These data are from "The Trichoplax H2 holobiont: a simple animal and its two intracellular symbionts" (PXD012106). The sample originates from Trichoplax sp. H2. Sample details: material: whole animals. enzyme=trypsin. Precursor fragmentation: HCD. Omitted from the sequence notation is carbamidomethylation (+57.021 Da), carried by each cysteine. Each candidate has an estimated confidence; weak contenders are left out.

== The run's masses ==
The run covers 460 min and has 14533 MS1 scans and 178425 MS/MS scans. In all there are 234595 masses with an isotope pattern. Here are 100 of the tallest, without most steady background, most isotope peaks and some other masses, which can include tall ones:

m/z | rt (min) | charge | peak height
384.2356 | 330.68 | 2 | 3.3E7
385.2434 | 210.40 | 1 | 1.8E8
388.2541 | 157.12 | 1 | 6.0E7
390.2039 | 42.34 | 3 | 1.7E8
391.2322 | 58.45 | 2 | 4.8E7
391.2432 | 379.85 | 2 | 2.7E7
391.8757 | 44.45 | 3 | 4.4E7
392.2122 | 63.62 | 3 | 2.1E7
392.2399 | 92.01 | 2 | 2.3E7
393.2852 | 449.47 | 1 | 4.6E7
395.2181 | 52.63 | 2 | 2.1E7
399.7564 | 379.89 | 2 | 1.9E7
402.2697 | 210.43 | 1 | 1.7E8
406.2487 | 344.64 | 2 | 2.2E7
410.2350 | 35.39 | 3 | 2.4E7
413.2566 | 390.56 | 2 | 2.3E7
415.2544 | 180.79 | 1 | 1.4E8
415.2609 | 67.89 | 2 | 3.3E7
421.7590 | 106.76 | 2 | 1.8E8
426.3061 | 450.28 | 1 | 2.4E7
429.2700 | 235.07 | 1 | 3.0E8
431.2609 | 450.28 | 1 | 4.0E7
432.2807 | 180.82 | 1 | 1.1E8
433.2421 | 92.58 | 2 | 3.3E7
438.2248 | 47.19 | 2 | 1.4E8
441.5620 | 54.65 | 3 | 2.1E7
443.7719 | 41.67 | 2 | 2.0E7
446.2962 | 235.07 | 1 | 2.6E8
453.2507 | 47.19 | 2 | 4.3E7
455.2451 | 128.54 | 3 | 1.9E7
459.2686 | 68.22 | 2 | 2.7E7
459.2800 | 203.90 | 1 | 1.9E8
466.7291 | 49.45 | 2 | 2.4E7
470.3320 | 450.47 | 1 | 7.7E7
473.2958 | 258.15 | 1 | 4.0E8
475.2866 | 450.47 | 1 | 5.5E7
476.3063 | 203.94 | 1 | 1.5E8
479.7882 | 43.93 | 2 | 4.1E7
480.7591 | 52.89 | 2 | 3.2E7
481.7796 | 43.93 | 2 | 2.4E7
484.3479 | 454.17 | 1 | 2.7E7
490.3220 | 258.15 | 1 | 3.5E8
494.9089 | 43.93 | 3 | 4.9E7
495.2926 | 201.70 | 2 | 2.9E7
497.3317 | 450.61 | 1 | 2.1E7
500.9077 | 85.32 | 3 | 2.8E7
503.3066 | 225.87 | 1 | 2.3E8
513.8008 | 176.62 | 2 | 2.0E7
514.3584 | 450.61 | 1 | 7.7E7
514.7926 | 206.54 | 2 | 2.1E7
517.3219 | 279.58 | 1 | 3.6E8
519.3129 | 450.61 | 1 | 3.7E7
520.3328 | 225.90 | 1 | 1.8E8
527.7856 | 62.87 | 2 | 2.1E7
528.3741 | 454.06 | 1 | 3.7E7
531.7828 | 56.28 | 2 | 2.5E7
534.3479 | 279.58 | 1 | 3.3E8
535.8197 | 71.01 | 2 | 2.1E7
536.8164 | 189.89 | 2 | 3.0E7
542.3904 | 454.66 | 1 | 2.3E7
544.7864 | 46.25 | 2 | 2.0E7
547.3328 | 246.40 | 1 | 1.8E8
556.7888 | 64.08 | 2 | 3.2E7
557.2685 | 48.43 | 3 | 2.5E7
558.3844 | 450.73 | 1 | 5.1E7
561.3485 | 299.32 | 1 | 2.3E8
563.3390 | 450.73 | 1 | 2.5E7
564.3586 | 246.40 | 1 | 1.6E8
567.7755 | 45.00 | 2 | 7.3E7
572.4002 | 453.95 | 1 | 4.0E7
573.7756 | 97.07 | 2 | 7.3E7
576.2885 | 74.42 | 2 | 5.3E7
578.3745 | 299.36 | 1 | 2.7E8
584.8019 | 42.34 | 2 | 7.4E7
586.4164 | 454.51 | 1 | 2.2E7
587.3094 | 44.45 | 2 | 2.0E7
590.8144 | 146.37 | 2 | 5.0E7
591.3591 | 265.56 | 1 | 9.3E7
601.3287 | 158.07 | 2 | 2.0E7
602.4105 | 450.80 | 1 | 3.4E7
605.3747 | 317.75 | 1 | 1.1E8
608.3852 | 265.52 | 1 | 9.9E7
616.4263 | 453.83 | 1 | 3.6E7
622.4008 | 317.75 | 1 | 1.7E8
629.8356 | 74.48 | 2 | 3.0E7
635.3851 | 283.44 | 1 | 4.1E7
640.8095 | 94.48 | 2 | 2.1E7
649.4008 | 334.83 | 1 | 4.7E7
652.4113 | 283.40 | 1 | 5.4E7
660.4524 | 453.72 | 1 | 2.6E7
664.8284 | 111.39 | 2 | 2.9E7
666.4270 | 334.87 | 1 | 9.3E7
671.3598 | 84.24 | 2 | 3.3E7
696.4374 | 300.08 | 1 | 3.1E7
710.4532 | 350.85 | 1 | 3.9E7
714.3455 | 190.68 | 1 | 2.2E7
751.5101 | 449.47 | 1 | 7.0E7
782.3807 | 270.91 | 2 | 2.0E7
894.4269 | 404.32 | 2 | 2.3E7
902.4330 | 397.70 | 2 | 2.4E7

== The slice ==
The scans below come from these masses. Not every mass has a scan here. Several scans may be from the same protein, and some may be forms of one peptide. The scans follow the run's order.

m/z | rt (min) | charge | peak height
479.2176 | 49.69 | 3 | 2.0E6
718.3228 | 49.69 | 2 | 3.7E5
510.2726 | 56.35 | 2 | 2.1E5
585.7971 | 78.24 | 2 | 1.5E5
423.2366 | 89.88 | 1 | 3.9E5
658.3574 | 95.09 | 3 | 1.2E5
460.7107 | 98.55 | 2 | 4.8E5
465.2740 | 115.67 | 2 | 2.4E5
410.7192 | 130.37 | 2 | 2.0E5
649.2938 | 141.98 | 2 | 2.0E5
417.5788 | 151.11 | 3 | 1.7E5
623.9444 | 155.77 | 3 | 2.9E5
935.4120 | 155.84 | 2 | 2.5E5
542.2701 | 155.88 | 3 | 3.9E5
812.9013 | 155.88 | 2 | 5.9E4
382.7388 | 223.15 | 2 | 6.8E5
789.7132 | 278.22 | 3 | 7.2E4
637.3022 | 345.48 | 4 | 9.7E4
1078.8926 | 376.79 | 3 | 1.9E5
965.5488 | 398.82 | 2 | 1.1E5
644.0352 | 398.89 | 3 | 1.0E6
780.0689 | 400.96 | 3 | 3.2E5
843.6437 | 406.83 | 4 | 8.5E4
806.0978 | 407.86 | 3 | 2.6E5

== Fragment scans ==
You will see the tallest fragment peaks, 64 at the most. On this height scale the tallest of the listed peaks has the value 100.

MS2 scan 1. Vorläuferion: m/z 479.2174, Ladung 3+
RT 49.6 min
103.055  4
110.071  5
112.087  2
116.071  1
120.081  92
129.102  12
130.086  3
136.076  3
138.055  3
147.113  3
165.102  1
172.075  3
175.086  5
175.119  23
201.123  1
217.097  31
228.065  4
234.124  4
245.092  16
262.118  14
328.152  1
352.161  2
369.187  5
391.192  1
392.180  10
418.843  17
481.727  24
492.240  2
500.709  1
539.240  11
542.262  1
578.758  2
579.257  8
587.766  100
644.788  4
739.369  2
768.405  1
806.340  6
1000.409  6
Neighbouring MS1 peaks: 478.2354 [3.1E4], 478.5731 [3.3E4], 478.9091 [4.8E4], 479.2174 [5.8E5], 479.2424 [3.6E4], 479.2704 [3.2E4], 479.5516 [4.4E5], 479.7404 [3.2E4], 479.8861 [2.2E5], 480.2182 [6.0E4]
Proposed peptide: FNPDRPGCTTDR
Estimated probability: 99%
From: GST C-terminal domain-containing protein (TRIADDRAFT_24899, B3RX23, Trichoplax adhaerens)
Ions assigned:
103.055  4 <n/a>
110.071  5 <n/a>
112.087  2 <R-NH3 immonium>
116.071  1 <n/a>
120.081  92 <F immonium>
129.102  12 <n/a>
130.086  3 <n/a>
136.076  3 <n/a>
138.055  3 <n/a>
147.113  3 <n/a>
165.102  1 <n/a>
172.075  3 <n/a>
175.086  5 <n/a>
175.119  23 <y1>
201.123  1 <n/a>
217.097  31 <n/a>
228.065  4 <n/a>
234.124  4 <a2>
245.092  16 <b2-NH3>
262.118  14 <b2>
328.152  1 <n/a>
352.161  2 <n/a>
369.187  5 <int. PDR>
391.192  1 <y3>
392.180  10 <y10^3>
418.843  17 <n/a>
481.727  24 <y8^2>
492.240  2 <y4>
500.709  1 <n/a>
539.240  11 <y9^2>
542.262  1 <n/a>
578.758  2 <y10-H2O^2>
579.257  8 <y10-NH3^2>
587.766  100 <y10^2>
644.788  4 <y11^2>
739.369  2 <n/a>
768.405  1 <n/a>
806.340  6 <y7>
1000.409  6 <n/a>

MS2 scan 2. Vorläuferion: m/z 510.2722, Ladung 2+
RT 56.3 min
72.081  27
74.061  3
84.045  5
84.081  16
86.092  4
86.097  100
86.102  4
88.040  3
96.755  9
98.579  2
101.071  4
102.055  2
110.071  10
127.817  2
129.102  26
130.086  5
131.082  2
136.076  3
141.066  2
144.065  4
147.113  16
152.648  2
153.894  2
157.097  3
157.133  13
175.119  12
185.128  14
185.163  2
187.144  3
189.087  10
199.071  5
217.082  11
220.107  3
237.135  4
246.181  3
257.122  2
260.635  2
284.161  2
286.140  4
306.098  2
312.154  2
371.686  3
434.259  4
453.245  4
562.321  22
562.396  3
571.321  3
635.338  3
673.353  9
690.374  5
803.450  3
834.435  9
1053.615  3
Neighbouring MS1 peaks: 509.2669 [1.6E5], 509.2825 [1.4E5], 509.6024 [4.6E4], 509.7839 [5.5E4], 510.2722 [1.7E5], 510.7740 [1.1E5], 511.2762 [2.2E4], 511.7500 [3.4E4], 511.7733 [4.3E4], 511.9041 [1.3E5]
Proposed peptide: DTIQGASTVK
Estimated probability: 99%
From: Hydantoinase/oxoprolinase N-terminal domain-containing protein (TRIADDRAFT_26861, B3S0J6, Trichoplax adhaerens)
Ions assigned:
72.081  27 <V immonium>
74.061  3 <T immonium>
84.045  5 <Q-NH3 immonium>
84.081  16 <K-NH3 immonium>
86.092  4 <n/a>
86.097  100 <L/I immonium>
86.102  4 <n/a>
88.040  3 <a1>
96.755  9 <n/a>
98.579  2 <n/a>
101.071  4 <Q immonium>
102.055  2 <n/a>
110.071  10 <n/a>
127.817  2 <n/a>
129.102  26 <y1-H2O>
130.086  5 <y1-NH3>
131.082  2 <n/a>
136.076  3 <n/a>
141.066  2 <n/a>
144.065  4 <n/a>
147.113  16 <y1>
152.648  2 <n/a>
153.894  2 <n/a>
157.097  3 <n/a>
157.133  13 <n/a>
175.119  12 <n/a>
185.128  14 <n/a>
185.163  2 <n/a>
187.144  3 <n/a>
189.087  10 <a2>
199.071  5 <b2-H2O>
217.082  11 <b2>
220.107  3 <n/a>
237.135  4 <n/a>
246.181  3 <y2>
257.122  2 <int. QGA>
260.635  2 <n/a>
284.161  2 <n/a>
286.140  4 <n/a>
306.098  2 <n/a>
312.154  2 <b3-H2O>
371.686  3 <n/a>
434.259  4 <y4>
453.245  4 <n/a>
562.321  22 <y6>
562.396  3 <n/a>
571.321  3 <n/a>
635.338  3 <n/a>
673.353  9 <y7-NH3>
690.374  5 <y7>
803.450  3 <y8>
834.435  9 <n/a>
1053.615  3 <n/a>

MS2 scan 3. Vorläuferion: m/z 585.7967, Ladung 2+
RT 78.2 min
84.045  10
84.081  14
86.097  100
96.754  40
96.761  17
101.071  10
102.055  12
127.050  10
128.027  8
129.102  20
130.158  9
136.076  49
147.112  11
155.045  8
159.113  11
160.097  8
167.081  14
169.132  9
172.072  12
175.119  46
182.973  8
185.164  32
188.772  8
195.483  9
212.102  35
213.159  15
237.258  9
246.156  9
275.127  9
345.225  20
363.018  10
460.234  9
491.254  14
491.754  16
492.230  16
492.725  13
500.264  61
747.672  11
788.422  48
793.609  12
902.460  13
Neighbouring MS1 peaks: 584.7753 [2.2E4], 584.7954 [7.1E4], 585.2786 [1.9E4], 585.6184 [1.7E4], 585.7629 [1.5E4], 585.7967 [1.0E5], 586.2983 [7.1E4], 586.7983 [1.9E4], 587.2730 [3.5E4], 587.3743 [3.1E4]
Proposed peptide: GNPNSNELGIR
Estimated probability: 99%
From: Ethanolamine-phosphate phospho-lyase (TRIADDRAFT_33925, B3SDH4, Trichoplax adhaerens)
Ions assigned:
84.045  10 <E-H2O immonium>
84.081  14 <n/a>
86.097  100 <L/I immonium>
96.754  40 <n/a>
96.761  17 <n/a>
101.071  10 <n/a>
102.055  12 <E immonium>
127.050  10 <n/a>
128.027  8 <n/a>
129.102  20 <n/a>
130.158  9 <n/a>
136.076  49 <n/a>
147.112  11 <n/a>
155.045  8 <b2-NH3>
159.113  11 <n/a>
160.097  8 <n/a>
167.081  14 <n/a>
169.132  9 <n/a>
172.072  12 <b2>
175.119  46 <y1>
182.973  8 <n/a>
185.164  32 <n/a>
188.772  8 <n/a>
195.483  9 <n/a>
212.102  35 <int. NP>
213.159  15 <n/a>
237.258  9 <n/a>
246.156  9 <n/a>
275.127  9 <n/a>
345.225  20 <y3>
363.018  10 <n/a>
460.234  9 <n/a>
491.254  14 <y9-H2O^2>
491.754  16 <y9-NH3^2>
492.230  16 <n/a>
492.725  13 <n/a>
500.264  61 <y9^2>
747.672  11 <n/a>
788.422  48 <y7>
793.609  12 <n/a>
902.460  13 <y8>

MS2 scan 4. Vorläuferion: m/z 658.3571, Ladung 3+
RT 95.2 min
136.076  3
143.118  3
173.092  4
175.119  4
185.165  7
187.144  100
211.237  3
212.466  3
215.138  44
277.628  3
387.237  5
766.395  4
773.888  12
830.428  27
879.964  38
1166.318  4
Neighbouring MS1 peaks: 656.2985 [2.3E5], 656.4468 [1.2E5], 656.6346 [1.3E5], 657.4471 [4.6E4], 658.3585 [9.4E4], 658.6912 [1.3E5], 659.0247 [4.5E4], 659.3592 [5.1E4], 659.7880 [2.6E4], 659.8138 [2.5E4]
Proposed peptide: unidentified

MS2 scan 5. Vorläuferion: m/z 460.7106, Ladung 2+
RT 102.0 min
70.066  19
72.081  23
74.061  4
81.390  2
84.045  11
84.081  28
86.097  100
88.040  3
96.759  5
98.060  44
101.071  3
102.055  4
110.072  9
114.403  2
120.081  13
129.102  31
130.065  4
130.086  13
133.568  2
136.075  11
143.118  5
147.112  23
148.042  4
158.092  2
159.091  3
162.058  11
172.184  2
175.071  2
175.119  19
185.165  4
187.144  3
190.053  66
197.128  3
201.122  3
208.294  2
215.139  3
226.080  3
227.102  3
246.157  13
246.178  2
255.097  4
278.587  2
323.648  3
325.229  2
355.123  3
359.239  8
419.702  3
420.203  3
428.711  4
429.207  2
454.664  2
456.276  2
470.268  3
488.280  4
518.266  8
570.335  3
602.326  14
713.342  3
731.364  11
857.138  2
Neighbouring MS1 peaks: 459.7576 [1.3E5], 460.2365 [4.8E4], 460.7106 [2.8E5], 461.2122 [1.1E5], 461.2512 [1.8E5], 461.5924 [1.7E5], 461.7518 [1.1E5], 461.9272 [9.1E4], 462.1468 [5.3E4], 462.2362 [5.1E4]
Proposed peptide: unidentified

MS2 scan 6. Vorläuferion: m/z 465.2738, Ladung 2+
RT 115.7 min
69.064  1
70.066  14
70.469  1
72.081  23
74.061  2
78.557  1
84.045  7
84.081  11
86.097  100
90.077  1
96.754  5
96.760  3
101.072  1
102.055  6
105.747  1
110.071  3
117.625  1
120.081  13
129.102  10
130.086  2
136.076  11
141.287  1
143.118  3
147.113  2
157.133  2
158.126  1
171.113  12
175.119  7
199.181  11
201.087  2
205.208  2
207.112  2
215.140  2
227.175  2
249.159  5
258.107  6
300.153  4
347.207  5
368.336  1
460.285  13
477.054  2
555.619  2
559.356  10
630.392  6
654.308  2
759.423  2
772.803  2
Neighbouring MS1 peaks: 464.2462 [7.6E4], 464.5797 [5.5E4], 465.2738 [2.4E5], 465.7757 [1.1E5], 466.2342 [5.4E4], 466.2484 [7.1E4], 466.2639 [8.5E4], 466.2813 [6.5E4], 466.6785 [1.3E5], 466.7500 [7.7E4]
Proposed peptide: LGEAVLTAR
Estimated probability: 99%
From: Hydantoinase/oxoprolinase N-terminal domain-containing protein (TRIADDRAFT_26861, B3S0J6, Trichoplax adhaerens)
Ions assigned:
69.064  1 <n/a>
70.066  14 <n/a>
70.469  1 <n/a>
72.081  23 <V immonium>
74.061  2 <T immonium>
78.557  1 <n/a>
84.045  7 <E-H2O immonium>
84.081  11 <n/a>
86.097  100 <L/I immonium>
90.077  1 <n/a>
96.754  5 <n/a>
96.760  3 <n/a>
101.072  1 <n/a>
102.055  6 <E immonium>
105.747  1 <n/a>
110.071  3 <n/a>
117.625  1 <n/a>
120.081  13 <n/a>
129.102  10 <n/a>
130.086  2 <n/a>
136.076  11 <n/a>
141.287  1 <n/a>
143.118  3 <a2>
147.113  2 <n/a>
157.133  2 <n/a>
158.126  1 <n/a>
171.113  12 <b2>
175.119  7 <y1>
199.181  11 <n/a>
201.087  2 <int. EA>
205.208  2 <n/a>
207.112  2 <n/a>
215.140  2 <int. LT>
227.175  2 <n/a>
249.159  5 <n/a>
258.107  6 <int. GEA>
300.153  4 <b3>
347.207  5 <y3>
368.336  1 <n/a>
460.285  13 <y4>
477.054  2 <n/a>
555.619  2 <n/a>
559.356  10 <y5>
630.392  6 <y6>
654.308  2 <n/a>
759.423  2 <y7>
772.803  2 <n/a>

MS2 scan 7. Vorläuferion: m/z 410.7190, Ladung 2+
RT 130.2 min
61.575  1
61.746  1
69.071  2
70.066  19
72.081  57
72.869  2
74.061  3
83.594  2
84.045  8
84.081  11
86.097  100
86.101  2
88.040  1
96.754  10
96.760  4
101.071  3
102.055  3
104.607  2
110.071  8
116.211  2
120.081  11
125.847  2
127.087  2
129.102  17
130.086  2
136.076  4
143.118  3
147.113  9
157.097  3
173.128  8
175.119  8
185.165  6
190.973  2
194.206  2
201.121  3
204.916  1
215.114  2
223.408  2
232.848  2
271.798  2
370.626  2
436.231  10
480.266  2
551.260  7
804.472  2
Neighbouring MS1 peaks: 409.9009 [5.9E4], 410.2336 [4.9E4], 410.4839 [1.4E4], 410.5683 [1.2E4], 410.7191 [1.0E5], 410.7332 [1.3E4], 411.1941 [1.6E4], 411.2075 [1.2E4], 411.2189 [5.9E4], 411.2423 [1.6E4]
Proposed peptide: unidentified

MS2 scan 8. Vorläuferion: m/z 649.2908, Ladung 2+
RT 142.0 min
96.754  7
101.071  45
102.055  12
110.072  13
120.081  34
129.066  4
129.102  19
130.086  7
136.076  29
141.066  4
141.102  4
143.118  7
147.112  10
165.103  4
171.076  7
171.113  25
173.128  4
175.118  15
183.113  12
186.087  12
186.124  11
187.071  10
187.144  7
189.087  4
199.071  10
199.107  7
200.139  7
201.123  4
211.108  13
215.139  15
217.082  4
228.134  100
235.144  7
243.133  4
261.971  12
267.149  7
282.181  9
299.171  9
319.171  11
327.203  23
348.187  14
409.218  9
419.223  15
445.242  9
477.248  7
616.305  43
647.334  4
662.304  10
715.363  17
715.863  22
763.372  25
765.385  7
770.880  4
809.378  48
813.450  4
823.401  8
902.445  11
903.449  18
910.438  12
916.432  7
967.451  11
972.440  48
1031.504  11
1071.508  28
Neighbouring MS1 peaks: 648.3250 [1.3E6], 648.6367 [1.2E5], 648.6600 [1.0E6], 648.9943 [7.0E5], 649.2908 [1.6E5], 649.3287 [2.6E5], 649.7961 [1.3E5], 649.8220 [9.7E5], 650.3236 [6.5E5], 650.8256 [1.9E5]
Proposed peptide: ADGSGFFPAESGR
Estimated probability: 90%
From: GST C-terminal domain-containing protein (TRIADDRAFT_24899, B3RX23, Trichoplax adhaerens)
Ions assigned:
96.754  7 <n/a>
101.071  45 <n/a>
102.055  12 <E immonium>
110.072  13 <n/a>
120.081  34 <F immonium>
129.066  4 <n/a>
129.102  19 <n/a>
130.086  7 <n/a>
136.076  29 <n/a>
141.066  4 <n/a>
141.102  4 <n/a>
143.118  7 <n/a>
147.112  10 <n/a>
165.103  4 <n/a>
171.076  7 <n/a>
171.113  25 <n/a>
173.128  4 <n/a>
175.118  15 <y1>
183.113  12 <n/a>
186.087  12 <n/a>
186.124  11 <n/a>
187.071  10 <b2>
187.144  7 <n/a>
189.087  4 <n/a>
199.071  10 <n/a>
199.107  7 <n/a>
200.139  7 <n/a>
201.123  4 <n/a>
211.108  13 <n/a>
215.139  15 <n/a>
217.082  4 <n/a>
228.134  100 <n/a>
235.144  7 <n/a>
243.133  4 <n/a>
261.971  12 <n/a>
267.149  7 <n/a>
282.181  9 <n/a>
299.171  9 <n/a>
319.171  11 <y3>
327.203  23 <n/a>
348.187  14 <n/a>
409.218  9 <n/a>
419.223  15 <n/a>
445.242  9 <n/a>
477.248  7 <n/a>
616.305  43 <y6>
647.334  4 <n/a>
662.304  10 <n/a>
715.363  17 <n/a>
715.863  22 <n/a>
763.372  25 <y7>
765.385  7 <n/a>
770.880  4 <n/a>
809.378  48 <n/a>
813.450  4 <n/a>
823.401  8 <n/a>
902.445  11 <n/a>
903.449  18 <n/a>
910.438  12 <y8>
916.432  7 <n/a>
967.451  11 <n/a>
972.440  48 <n/a>
1031.504  11 <n/a>
1071.508  28 <n/a>
Probable second peptide in the scan: INVYFNEASGGK, 2+, precursor 649.82. Ions: 147.112 -> y1; 228.134 -> b2; 327.203 -> b3; 348.187 -> y4; 419.223 -> y5; 662.304 -> y7; 809.378 -> y8; 972.440 -> y9; 1071.508 -> y10

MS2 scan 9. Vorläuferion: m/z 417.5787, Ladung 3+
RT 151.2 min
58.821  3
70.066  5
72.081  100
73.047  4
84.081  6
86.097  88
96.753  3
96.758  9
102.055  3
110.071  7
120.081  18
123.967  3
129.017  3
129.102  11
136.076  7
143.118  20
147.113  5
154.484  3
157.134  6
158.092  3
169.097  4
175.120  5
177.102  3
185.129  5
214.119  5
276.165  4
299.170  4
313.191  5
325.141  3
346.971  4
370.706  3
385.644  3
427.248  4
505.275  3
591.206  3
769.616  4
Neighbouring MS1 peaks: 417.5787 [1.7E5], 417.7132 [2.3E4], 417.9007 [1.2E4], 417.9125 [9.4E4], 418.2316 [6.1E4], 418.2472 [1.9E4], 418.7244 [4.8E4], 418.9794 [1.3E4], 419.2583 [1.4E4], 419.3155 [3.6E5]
Proposed peptide: VNALIDHVITR
Estimated probability: 99%
From: FAD/NAD(P)-binding domain-containing protein (TRIADDRAFT_31061, B3S8E7, Trichoplax adhaerens)
Ions assigned:
58.821  3 <n/a>
70.066  5 <n/a>
72.081  100 <V immonium>
73.047  4 <n/a>
84.081  6 <n/a>
86.097  88 <L/I immonium>
96.753  3 <n/a>
96.758  9 <n/a>
102.055  3 <n/a>
110.071  7 <H immonium>
120.081  18 <n/a>
123.967  3 <n/a>
129.017  3 <n/a>
129.102  11 <n/a>
136.076  7 <n/a>
143.118  20 <n/a>
147.113  5 <n/a>
154.484  3 <n/a>
157.134  6 <int. AL-CO>
158.092  3 <y1-NH3>
169.097  4 <n/a>
175.120  5 <y1>
177.102  3 <n/a>
185.129  5 <int. AL>
214.119  5 <b2>
276.165  4 <y2>
299.170  4 <int. NAL>
313.191  5 <y5^2>
325.141  3 <n/a>
346.971  4 <n/a>
370.706  3 <y6^2>
385.644  3 <n/a>
427.248  4 <y7^2>
505.275  3 <n/a>
591.206  3 <n/a>
769.616  4 <n/a>

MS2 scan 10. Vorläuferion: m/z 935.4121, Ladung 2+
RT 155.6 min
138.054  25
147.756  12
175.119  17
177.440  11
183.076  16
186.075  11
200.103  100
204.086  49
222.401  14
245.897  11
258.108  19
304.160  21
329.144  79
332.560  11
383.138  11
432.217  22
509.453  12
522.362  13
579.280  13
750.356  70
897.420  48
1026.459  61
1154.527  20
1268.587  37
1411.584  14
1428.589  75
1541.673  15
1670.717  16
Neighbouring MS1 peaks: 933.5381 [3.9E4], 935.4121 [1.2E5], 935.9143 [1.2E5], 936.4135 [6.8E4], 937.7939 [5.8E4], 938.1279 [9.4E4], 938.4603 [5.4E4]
Proposed peptide: AQEICNQEFGNFQER
Estimated probability: 99%
From: Protein FAM136A (TRIADDRAFT_58554, B3S309, Trichoplax adhaerens)
Ions assigned:
138.054  25 <n/a>
147.756  12 <n/a>
175.119  17 <y1>
177.440  11 <n/a>
183.076  16 <b2-NH3>
186.075  11 <n/a>
200.103  100 <b2>
204.086  49 <n/a>
222.401  14 <n/a>
245.897  11 <n/a>
258.108  19 <int. QE>
304.160  21 <y2>
329.144  79 <b3>
332.560  11 <n/a>
383.138  11 <n/a>
432.217  22 <y3>
509.453  12 <n/a>
522.362  13 <n/a>
579.280  13 <y4>
750.356  70 <y6>
897.420  48 <y7>
1026.459  61 <y8>
1154.527  20 <y9>
1268.587  37 <n/a>
1411.584  14 <y11-NH3>
1428.589  75 <y11>
1541.673  15 <y12>
1670.717  16 <y13>

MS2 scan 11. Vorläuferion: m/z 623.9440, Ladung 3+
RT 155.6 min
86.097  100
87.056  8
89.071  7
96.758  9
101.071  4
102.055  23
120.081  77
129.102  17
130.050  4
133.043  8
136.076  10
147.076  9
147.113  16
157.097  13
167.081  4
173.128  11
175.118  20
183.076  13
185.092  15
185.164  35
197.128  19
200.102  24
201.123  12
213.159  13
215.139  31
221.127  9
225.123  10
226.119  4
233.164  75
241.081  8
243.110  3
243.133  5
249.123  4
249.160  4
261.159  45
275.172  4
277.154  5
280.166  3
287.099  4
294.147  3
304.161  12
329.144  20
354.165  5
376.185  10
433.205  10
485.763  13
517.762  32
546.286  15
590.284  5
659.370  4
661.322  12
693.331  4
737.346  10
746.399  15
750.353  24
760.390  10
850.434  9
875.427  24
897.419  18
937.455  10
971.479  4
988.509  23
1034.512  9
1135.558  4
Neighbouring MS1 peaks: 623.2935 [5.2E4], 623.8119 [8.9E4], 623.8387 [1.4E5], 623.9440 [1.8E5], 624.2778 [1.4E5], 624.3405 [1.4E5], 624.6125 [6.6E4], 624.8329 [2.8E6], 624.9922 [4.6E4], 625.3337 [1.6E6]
The same neutral mass as scan 10, at another charge and at about the same time. The peaks in common include that scan's b2, b3, y1, y2, y6 and y7.
Proposed peptide: AQEICNQEFGNFQER
Estimated probability: 99%
From: Protein FAM136A (TRIADDRAFT_58554, B3S309, Trichoplax adhaerens)
Ions assigned:
86.097  100 <L/I immonium>
87.056  8 <N immonium>
89.071  7 <n/a>
96.758  9 <n/a>
101.071  4 <Q immonium>
102.055  23 <E immonium>
120.081  77 <F immonium>
129.102  17 <n/a>
130.050  4 <n/a>
133.043  8 <C(cam) immonium>
136.076  10 <n/a>
147.076  9 <n/a>
147.113  16 <n/a>
157.097  13 <n/a>
167.081  4 <n/a>
173.128  11 <n/a>
175.118  20 <y1>
183.076  13 <b2-NH3>
185.092  15 <n/a>
185.164  35 <n/a>
197.128  19 <n/a>
200.102  24 <b2>
201.123  12 <n/a>
213.159  13 <n/a>
215.139  31 <n/a>
221.127  9 <n/a>
225.123  10 <n/a>
226.119  4 <n/a>
233.164  75 <n/a>
241.081  8 <n/a>
243.110  3 <n/a>
243.133  5 <n/a>
249.123  4 <n/a>
249.160  4 <n/a>
261.159  45 <n/a>
275.172  4 <n/a>
277.154  5 <n/a>
280.166  3 <n/a>
287.099  4 <n/a>
294.147  3 <n/a>
304.161  12 <y2>
329.144  20 <b3>
354.165  5 <n/a>
376.185  10 <n/a>
433.205  10 <n/a>
485.763  13 <n/a>
517.762  32 <n/a>
546.286  15 <n/a>
590.284  5 <n/a>
659.370  4 <n/a>
661.322  12 <n/a>
693.331  4 <y5>
737.346  10 <n/a>
746.399  15 <n/a>
750.353  24 <y6>
760.390  10 <n/a>
850.434  9 <n/a>
875.427  24 <n/a>
897.419  18 <y7>
937.455  10 <n/a>
971.479  4 <n/a>
988.509  23 <n/a>
1034.512  9 <n/a>
1135.558  4 <n/a>
Probable second peptide in the scan: IFLDVANSNKQ, 2+, precursor 624.83. Ions: 147.076 -> y1; 261.159 -> b2; 275.172 -> y2; 590.284 -> y5; 659.370 -> b6; 661.322 -> y6; 760.390 -> y7; 988.509 -> y9

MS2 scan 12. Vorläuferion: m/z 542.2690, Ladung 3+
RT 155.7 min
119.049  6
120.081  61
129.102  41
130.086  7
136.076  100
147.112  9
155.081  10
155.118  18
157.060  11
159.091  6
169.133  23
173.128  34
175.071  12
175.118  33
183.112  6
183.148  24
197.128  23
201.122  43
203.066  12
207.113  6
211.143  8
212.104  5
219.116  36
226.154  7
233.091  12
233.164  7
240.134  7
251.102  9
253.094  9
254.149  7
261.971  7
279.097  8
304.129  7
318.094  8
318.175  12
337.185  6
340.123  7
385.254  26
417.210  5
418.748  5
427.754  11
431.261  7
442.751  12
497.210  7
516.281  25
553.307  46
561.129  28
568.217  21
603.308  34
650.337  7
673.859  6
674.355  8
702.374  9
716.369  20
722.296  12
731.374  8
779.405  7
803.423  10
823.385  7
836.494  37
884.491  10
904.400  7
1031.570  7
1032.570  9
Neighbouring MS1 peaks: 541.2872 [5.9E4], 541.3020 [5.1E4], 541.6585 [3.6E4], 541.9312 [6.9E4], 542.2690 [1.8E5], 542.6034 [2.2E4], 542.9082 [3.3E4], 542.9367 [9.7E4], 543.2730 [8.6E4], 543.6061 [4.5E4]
Proposed peptide: DHSPMPGVTVGDIGNK via the M+1 peak
Estimated probability: 85%
Ions assigned:
119.049  6 <n/a>
120.081  61 <n/a>
129.102  41 <y1-H2O>
130.086  7 <y1-NH3>
136.076  100 <n/a>
147.112  9 <y1>
155.081  10 <n/a>
155.118  18 <n/a>
157.060  11 <n/a>
159.091  6 <n/a>
169.133  23 <n/a>
173.128  34 <n/a>
175.071  12 <n/a>
175.118  33 <n/a>
183.112  6 <n/a>
183.148  24 <n/a>
197.128  23 <n/a>
201.122  43 <n/a>
203.066  12 <n/a>
207.113  6 <n/a>
211.143  8 <n/a>
212.104  5 <n/a>
219.116  36 <n/a>
226.154  7 <n/a>
233.091  12 <n/a>
233.164  7 <n/a>
240.134  7 <n/a>
251.102  9 <n/a>
253.094  9 <b2>
254.149  7 <n/a>
261.971  7 <n/a>
279.097  8 <n/a>
304.129  7 <n/a>
318.094  8 <n/a>
318.175  12 <y3>
337.185  6 <n/a>
340.123  7 <b3>
385.254  26 <n/a>
417.210  5 <n/a>
418.748  5 <n/a>
427.754  11 <n/a>
431.261  7 <y4>
442.751  12 <y9-H2O^2>
497.210  7 <n/a>
516.281  25 <n/a>
553.307  46 <n/a>
561.129  28 <n/a>
568.217  21 <b5>
603.308  34 <y6>
650.337  7 <n/a>
673.859  6 <n/a>
674.355  8 <n/a>
702.374  9 <y7>
716.369  20 <n/a>
722.296  12 <b7>
731.374  8 <n/a>
779.405  7 <n/a>
803.423  10 <y8>
823.385  7 <n/a>
836.494  37 <n/a>
884.491  10 <y9-H2O>
904.400  7 <b9-H2O>
1031.570  7 <n/a>
1032.570  9 <n/a>

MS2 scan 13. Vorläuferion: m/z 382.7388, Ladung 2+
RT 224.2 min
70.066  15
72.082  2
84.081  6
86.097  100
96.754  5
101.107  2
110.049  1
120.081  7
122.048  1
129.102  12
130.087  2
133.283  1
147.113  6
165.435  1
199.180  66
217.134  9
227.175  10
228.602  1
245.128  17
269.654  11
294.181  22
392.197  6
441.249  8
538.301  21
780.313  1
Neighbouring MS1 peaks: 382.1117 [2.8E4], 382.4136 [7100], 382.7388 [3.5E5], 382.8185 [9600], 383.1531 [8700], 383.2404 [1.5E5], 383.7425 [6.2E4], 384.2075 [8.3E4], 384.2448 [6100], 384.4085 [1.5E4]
Proposed peptide: no peptide assigned

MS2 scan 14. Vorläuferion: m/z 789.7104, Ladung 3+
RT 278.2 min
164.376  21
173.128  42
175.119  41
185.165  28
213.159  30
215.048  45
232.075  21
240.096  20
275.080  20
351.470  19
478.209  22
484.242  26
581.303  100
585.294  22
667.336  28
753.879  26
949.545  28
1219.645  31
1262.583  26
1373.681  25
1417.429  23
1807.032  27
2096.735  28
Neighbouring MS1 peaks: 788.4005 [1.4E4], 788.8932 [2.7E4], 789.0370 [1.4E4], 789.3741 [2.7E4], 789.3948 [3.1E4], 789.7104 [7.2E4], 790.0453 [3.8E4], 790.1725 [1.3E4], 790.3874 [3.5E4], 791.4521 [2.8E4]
Proposed peptide: unknown

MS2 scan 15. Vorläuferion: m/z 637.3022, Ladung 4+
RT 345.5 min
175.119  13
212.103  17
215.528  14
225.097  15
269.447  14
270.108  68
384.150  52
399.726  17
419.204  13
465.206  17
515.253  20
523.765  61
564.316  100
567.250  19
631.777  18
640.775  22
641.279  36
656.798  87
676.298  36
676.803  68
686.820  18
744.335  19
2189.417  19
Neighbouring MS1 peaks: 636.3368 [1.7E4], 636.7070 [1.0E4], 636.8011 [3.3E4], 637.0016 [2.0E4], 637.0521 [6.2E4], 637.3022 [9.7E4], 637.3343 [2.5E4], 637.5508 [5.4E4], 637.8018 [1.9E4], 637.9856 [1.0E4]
Proposed peptide: no reliable match

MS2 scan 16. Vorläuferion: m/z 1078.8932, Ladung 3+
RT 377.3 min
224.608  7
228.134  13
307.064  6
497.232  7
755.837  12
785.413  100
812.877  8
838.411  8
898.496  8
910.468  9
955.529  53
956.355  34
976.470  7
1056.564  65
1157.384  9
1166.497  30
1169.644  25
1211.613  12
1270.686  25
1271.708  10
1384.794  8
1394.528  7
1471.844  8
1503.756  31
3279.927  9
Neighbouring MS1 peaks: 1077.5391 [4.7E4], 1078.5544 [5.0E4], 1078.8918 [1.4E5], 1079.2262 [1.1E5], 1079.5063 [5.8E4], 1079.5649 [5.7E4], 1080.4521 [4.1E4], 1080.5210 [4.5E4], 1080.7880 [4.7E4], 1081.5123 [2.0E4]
Proposed peptide: no peptide assigned

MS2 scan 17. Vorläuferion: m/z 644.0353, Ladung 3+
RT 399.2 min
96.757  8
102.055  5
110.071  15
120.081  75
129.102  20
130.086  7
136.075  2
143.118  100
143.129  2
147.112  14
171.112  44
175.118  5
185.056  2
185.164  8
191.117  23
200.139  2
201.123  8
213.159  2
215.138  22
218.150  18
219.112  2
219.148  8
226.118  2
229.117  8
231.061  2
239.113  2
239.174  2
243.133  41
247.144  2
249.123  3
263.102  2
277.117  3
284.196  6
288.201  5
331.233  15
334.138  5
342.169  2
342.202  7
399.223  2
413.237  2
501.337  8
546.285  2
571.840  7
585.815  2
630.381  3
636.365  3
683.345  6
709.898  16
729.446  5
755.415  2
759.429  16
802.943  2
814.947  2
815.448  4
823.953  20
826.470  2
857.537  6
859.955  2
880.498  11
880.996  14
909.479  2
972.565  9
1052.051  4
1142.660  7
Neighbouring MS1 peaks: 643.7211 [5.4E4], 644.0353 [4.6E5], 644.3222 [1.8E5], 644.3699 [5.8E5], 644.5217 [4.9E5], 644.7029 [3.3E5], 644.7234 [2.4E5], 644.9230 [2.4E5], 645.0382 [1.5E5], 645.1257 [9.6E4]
Proposed peptide: AVIEVFEGLDKVEGILAK
Estimated probability: 99%
From: GST C-terminal domain-containing protein (TRIADDRAFT_24899, B3RX23, Trichoplax adhaerens)
Ions assigned:
96.757  8 <n/a>
102.055  5 <E immonium>
110.071  15 <n/a>
120.081  75 <F immonium>
129.102  20 <y1-H2O>
130.086  7 <y1-NH3>
136.075  2 <n/a>
143.118  100 <a2>
143.129  2 <n/a>
147.112  14 <y1>
171.112  44 <b2>
175.118  5 <n/a>
185.056  2 <n/a>
185.164  8 <int. VI-CO>
191.117  23 <n/a>
200.139  2 <y2-H2O>
201.123  8 <y2-NH3>
213.159  2 <int. VI>
215.138  22 <int. IE-CO>
218.150  18 <y2>
219.112  2 <n/a>
219.148  8 <int. VF-CO>
226.118  2 <n/a>
229.117  8 <int. EV>
231.061  2 <n/a>
239.113  2 <n/a>
239.174  2 <n/a>
243.133  41 <int. IE>
247.144  2 <int. VF>
249.123  3 <int. FE-CO>
263.102  2 <n/a>
277.117  3 <int. FE>
284.196  6 <b3>
288.201  5 <n/a>
331.233  15 <y3>
334.138  5 <int. FEG>
342.169  2 <n/a>
342.202  7 <int. VIE>
399.223  2 <int. VEGI>
413.237  2 <b4>
501.337  8 <y5>
546.285  2 <n/a>
571.840  7 <y11^2>
585.815  2 <n/a>
630.381  3 <y6>
636.365  3 <y12^2>
683.345  6 <n/a>
709.898  16 <y13^2>
729.446  5 <y7>
755.415  2 <n/a>
759.429  16 <y14^2>
802.943  2 <n/a>
814.947  2 <y15-H2O^2>
815.448  4 <y15-NH3^2>
823.953  20 <y15^2>
826.470  2 <n/a>
857.537  6 <y8>
859.955  2 <n/a>
880.498  11 <y16^2>
880.996  14 <y16^2 13C>
909.479  2 <n/a>
972.565  9 <y9>
1052.051  4 <n/a>
1142.660  7 <y11>

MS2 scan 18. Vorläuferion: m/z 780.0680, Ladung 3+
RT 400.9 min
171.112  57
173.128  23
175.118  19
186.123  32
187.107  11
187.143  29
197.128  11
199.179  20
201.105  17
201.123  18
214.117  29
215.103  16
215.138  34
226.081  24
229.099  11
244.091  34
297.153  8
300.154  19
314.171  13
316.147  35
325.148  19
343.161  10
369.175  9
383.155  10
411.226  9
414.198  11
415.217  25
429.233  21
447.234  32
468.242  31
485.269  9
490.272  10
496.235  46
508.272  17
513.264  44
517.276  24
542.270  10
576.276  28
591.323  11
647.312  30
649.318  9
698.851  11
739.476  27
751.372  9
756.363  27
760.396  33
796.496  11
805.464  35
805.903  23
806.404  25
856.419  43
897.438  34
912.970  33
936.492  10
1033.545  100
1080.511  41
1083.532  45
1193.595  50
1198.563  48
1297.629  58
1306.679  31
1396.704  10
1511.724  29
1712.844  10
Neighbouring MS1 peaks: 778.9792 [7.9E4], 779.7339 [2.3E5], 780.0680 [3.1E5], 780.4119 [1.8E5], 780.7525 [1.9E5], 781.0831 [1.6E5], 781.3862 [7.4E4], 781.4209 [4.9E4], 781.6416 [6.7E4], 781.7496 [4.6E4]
Proposed peptide: GLENVITVDVVDWHLAEGGWK via the M+1 peak
Estimated probability: 99%
From: GST C-terminal domain-containing protein (TRIADDRAFT_24899, B3RX23, Trichoplax adhaerens)
Ions assigned:
171.112  57 <b2>
173.128  23 <n/a>
175.118  19 <n/a>
186.123  32 <n/a>
187.107  11 <n/a>
187.143  29 <n/a>
197.128  11 <n/a>
199.179  20 <n/a>
201.105  17 <n/a>
201.123  18 <n/a>
214.117  29 <n/a>
215.103  16 <n/a>
215.138  34 <n/a>
226.081  24 <int. EGG-H2O>
229.099  11 <n/a>
244.091  34 <int. EGG>
297.153  8 <n/a>
300.154  19 <b3>
314.171  13 <int. VDV>
316.147  35 <int. TVD>
325.148  19 <int. ENV-H2O>
343.161  10 <int. ENV>
369.175  9 <n/a>
383.155  10 <n/a>
411.226  9 <n/a>
414.198  11 <b4>
415.217  25 <int. TVDV>
429.233  21 <int. ITVD>
447.234  32 <y4>
468.242  31 <n/a>
485.269  9 <a5>
490.272  10 <n/a>
496.235  46 <b5-NH3>
508.272  17 <n/a>
513.264  44 <b5>
517.276  24 <n/a>
542.270  10 <y9^2>
576.276  28 <y5>
591.323  11 <n/a>
647.312  30 <y6>
649.318  9 <y11^2>
698.851  11 <y12^2>
739.476  27 <n/a>
751.372  9 <n/a>
756.363  27 <y13^2>
760.396  33 <y7>
796.496  11 <n/a>
805.464  35 <n/a>
805.903  23 <y14^2>
806.404  25 <y14^2 13C>
856.419  43 <y15^2>
897.438  34 <n/a>
912.970  33 <y16^2>
936.492  10 <n/a>
1033.545  100 <n/a>
1080.511  41 <n/a>
1083.532  45 <y9>
1193.595  50 <n/a>
1198.563  48 <y10>
1297.629  58 <y11>
1306.679  31 <n/a>
1396.704  10 <y12>
1511.724  29 <y13>
1712.844  10 <n/a>

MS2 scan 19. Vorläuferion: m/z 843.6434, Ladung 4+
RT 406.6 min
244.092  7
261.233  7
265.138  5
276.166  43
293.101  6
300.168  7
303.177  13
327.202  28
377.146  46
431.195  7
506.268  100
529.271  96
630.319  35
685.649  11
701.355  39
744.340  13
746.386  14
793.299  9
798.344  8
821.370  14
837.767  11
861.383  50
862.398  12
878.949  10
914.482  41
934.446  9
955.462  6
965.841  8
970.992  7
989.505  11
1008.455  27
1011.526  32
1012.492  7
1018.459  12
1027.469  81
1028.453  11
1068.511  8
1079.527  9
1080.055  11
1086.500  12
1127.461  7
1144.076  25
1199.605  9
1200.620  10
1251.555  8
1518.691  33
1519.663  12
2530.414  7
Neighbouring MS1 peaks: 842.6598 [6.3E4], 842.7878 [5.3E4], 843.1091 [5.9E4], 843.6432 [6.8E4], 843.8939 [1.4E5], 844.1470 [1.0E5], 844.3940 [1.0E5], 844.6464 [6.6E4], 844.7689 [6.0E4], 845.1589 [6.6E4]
Proposed peptide: NIVVNNESSEIISMLNSEFNEFCATPEQR
Estimated probability: 90%
From: GST C-terminal domain-containing protein (TRIADDRAFT_24899, B3RX23, Trichoplax adhaerens)
Ions assigned:
244.092  7 <n/a>
261.233  7 <n/a>
265.138  5 <y4^2>
276.166  43 <n/a>
293.101  6 <n/a>
300.168  7 <n/a>
303.177  13 <y2>
327.202  28 <b3>
377.146  46 <n/a>
431.195  7 <y7^2>
506.268  100 <n/a>
529.271  96 <y4>
630.319  35 <y5>
685.649  11 <n/a>
701.355  39 <y6>
744.340  13 <n/a>
746.386  14 <n/a>
793.299  9 <n/a>
798.344  8 <n/a>
821.370  14 <n/a>
837.767  11 <n/a>
861.383  50 <y7>
862.398  12 <n/a>
878.949  10 <n/a>
914.482  41 <n/a>
934.446  9 <n/a>
955.462  6 <n/a>
965.841  8 <n/a>
970.992  7 <n/a>
989.505  11 <n/a>
1008.455  27 <y8>
1011.526  32 <n/a>
1012.492  7 <n/a>
1018.459  12 <n/a>
1027.469  81 <n/a>
1028.453  11 <n/a>
1068.511  8 <n/a>
1079.527  9 <n/a>
1080.055  11 <n/a>
1086.500  12 <b10>
1127.461  7 <n/a>
1144.076  25 <n/a>
1199.605  9 <n/a>
1200.620  10 <n/a>
1251.555  8 <y10>
1518.691  33 <n/a>
1519.663  12 <n/a>
2530.414  7 <n/a>

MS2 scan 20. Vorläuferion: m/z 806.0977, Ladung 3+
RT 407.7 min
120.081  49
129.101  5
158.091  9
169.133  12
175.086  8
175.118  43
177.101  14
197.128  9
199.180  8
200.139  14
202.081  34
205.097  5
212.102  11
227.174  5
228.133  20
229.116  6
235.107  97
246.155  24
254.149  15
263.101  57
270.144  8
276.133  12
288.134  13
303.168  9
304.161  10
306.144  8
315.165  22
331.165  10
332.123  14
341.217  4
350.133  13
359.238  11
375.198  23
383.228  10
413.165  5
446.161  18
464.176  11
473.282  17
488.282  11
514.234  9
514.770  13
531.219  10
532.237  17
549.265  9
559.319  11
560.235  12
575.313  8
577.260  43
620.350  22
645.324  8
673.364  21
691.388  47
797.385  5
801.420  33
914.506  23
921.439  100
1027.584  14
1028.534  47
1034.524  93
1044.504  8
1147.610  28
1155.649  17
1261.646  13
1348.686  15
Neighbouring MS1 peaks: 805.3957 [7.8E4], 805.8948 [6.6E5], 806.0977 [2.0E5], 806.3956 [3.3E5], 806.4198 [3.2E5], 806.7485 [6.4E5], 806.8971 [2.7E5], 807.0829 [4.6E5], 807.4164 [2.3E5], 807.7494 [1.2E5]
Proposed peptide: FQYLEEVPVGLLPNLEELTGR
Estimated probability: 60%
From: FAD/NAD(P)-binding domain-containing protein (TRIADDRAFT_31061, B3S8E7, Trichoplax adhaerens), if the peptide is right
Ions assigned:
120.081  49 <F immonium>
129.101  5 <n/a>
158.091  9 <y1-NH3>
169.133  12 <n/a>
175.086  8 <n/a>
175.118  43 <y1>
177.101  14 <n/a>
197.128  9 <n/a>
199.180  8 <n/a>
200.139  14 <n/a>
202.081  34 <n/a>
205.097  5 <n/a>
212.102  11 <n/a>
227.174  5 <n/a>
228.133  20 <n/a>
229.116  6 <n/a>
235.107  97 <n/a>
246.155  24 <n/a>
254.149  15 <n/a>
263.101  57 <n/a>
270.144  8 <n/a>
276.133  12 <b2>
288.134  13 <n/a>
303.168  9 <n/a>
304.161  10 <n/a>
306.144  8 <n/a>
315.165  22 <n/a>
331.165  10 <n/a>
332.123  14 <n/a>
341.217  4 <n/a>
350.133  13 <n/a>
359.238  11 <n/a>
375.198  23 <n/a>
383.228  10 <n/a>
413.165  5 <n/a>
446.161  18 <n/a>
464.176  11 <n/a>
473.282  17 <n/a>
488.282  11 <n/a>
514.234  9 <n/a>
514.770  13 <y9^2>
531.219  10 <n/a>
532.237  17 <n/a>
549.265  9 <n/a>
559.319  11 <n/a>
560.235  12 <n/a>
575.313  8 <y5>
577.260  43 <n/a>
620.350  22 <n/a>
645.324  8 <n/a>
673.364  21 <n/a>
691.388  47 <n/a>
797.385  5 <n/a>
801.420  33 <n/a>
914.506  23 <n/a>
921.439  100 <n/a>
1027.584  14 <n/a>
1028.534  47 <y9>
1034.524  93 <n/a>
1044.504  8 <n/a>
1147.610  28 <n/a>
1155.649  17 <n/a>
1261.646  13 <n/a>
1348.686  15 <n/a>

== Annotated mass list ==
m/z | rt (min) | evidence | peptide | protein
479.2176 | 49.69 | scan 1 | FNPDRPGCTTDR | GST C-terminal domain-containing protein (B3RX23)
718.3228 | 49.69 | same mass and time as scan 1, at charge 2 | FNPDRPGCTTDR | GST C-terminal domain-containing protein (B3RX23)
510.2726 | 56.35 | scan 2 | DTIQGASTVK | Hydantoinase/oxoprolinase N-terminal domain-containing protein (B3S0J6)
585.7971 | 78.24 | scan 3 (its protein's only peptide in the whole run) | GNPNSNELGIR | Ethanolamine-phosphate phospho-lyase (B3SDH4) (rests on one peptide)
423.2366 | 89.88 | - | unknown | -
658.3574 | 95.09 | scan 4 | unknown | -
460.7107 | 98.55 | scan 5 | unknown | -
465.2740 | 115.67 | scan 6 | LGEAVLTAR | Hydantoinase/oxoprolinase N-terminal domain-containing protein (B3S0J6)
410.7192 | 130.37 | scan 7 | unknown | -
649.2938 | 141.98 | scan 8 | ADGSGFFPAESGR | GST C-terminal domain-containing protein (B3RX23)
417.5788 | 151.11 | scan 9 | VNALIDHVITR | FAD/NAD(P)-binding domain-containing protein (B3S8E7)
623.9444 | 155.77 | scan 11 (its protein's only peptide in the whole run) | AQEICNQEFGNFQER | Protein FAM136A (B3S309) (rests on one peptide)
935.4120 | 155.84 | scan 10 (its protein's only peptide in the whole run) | AQEICNQEFGNFQER | Protein FAM136A (B3S309) (rests on one peptide)
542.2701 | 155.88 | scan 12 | DHSPMPGVTVGDIGNK via the M+1 peak | -
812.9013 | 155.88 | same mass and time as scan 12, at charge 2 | DHSPMPGVTVGDIGNK via the M+1 peak | -
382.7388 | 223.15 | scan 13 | unknown | -
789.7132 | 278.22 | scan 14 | unknown | -
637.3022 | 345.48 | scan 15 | unknown | -
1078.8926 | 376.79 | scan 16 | unknown | -
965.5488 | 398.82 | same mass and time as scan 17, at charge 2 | AVIEVFEGLDKVEGILAK | GST C-terminal domain-containing protein (B3RX23)
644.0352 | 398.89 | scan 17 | AVIEVFEGLDKVEGILAK | GST C-terminal domain-containing protein (B3RX23)
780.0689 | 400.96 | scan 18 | GLENVITVDVVDWHLAEGGWK via the M+1 peak | GST C-terminal domain-containing protein (B3RX23)
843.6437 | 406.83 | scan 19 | NIVVNNESSEIISMLNSEFNEFCATPEQR | GST C-terminal domain-containing protein (B3RX23)
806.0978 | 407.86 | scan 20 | FQYLEEVPVGLLPNLEELTGR (uncertain) | FAD/NAD(P)-binding domain-containing protein (B3S8E7), if the peptide is right

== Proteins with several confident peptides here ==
- Scans 1, 8, 17, 18 and 19: 5 peptides of GST C-terminal domain-containing protein (TRIADDRAFT_24899, B3RX23, Trichoplax adhaerens). These scans cover residues 39-51, 74-106, 139-167 and 210-227 of its 329 residues.
- Scans 2 and 6: 2 peptides of Hydantoinase/oxoprolinase N-terminal domain-containing protein (TRIADDRAFT_26861, B3S0J6, Trichoplax adhaerens). These scans cover residues 431-440 and 794-802 of its 956 residues.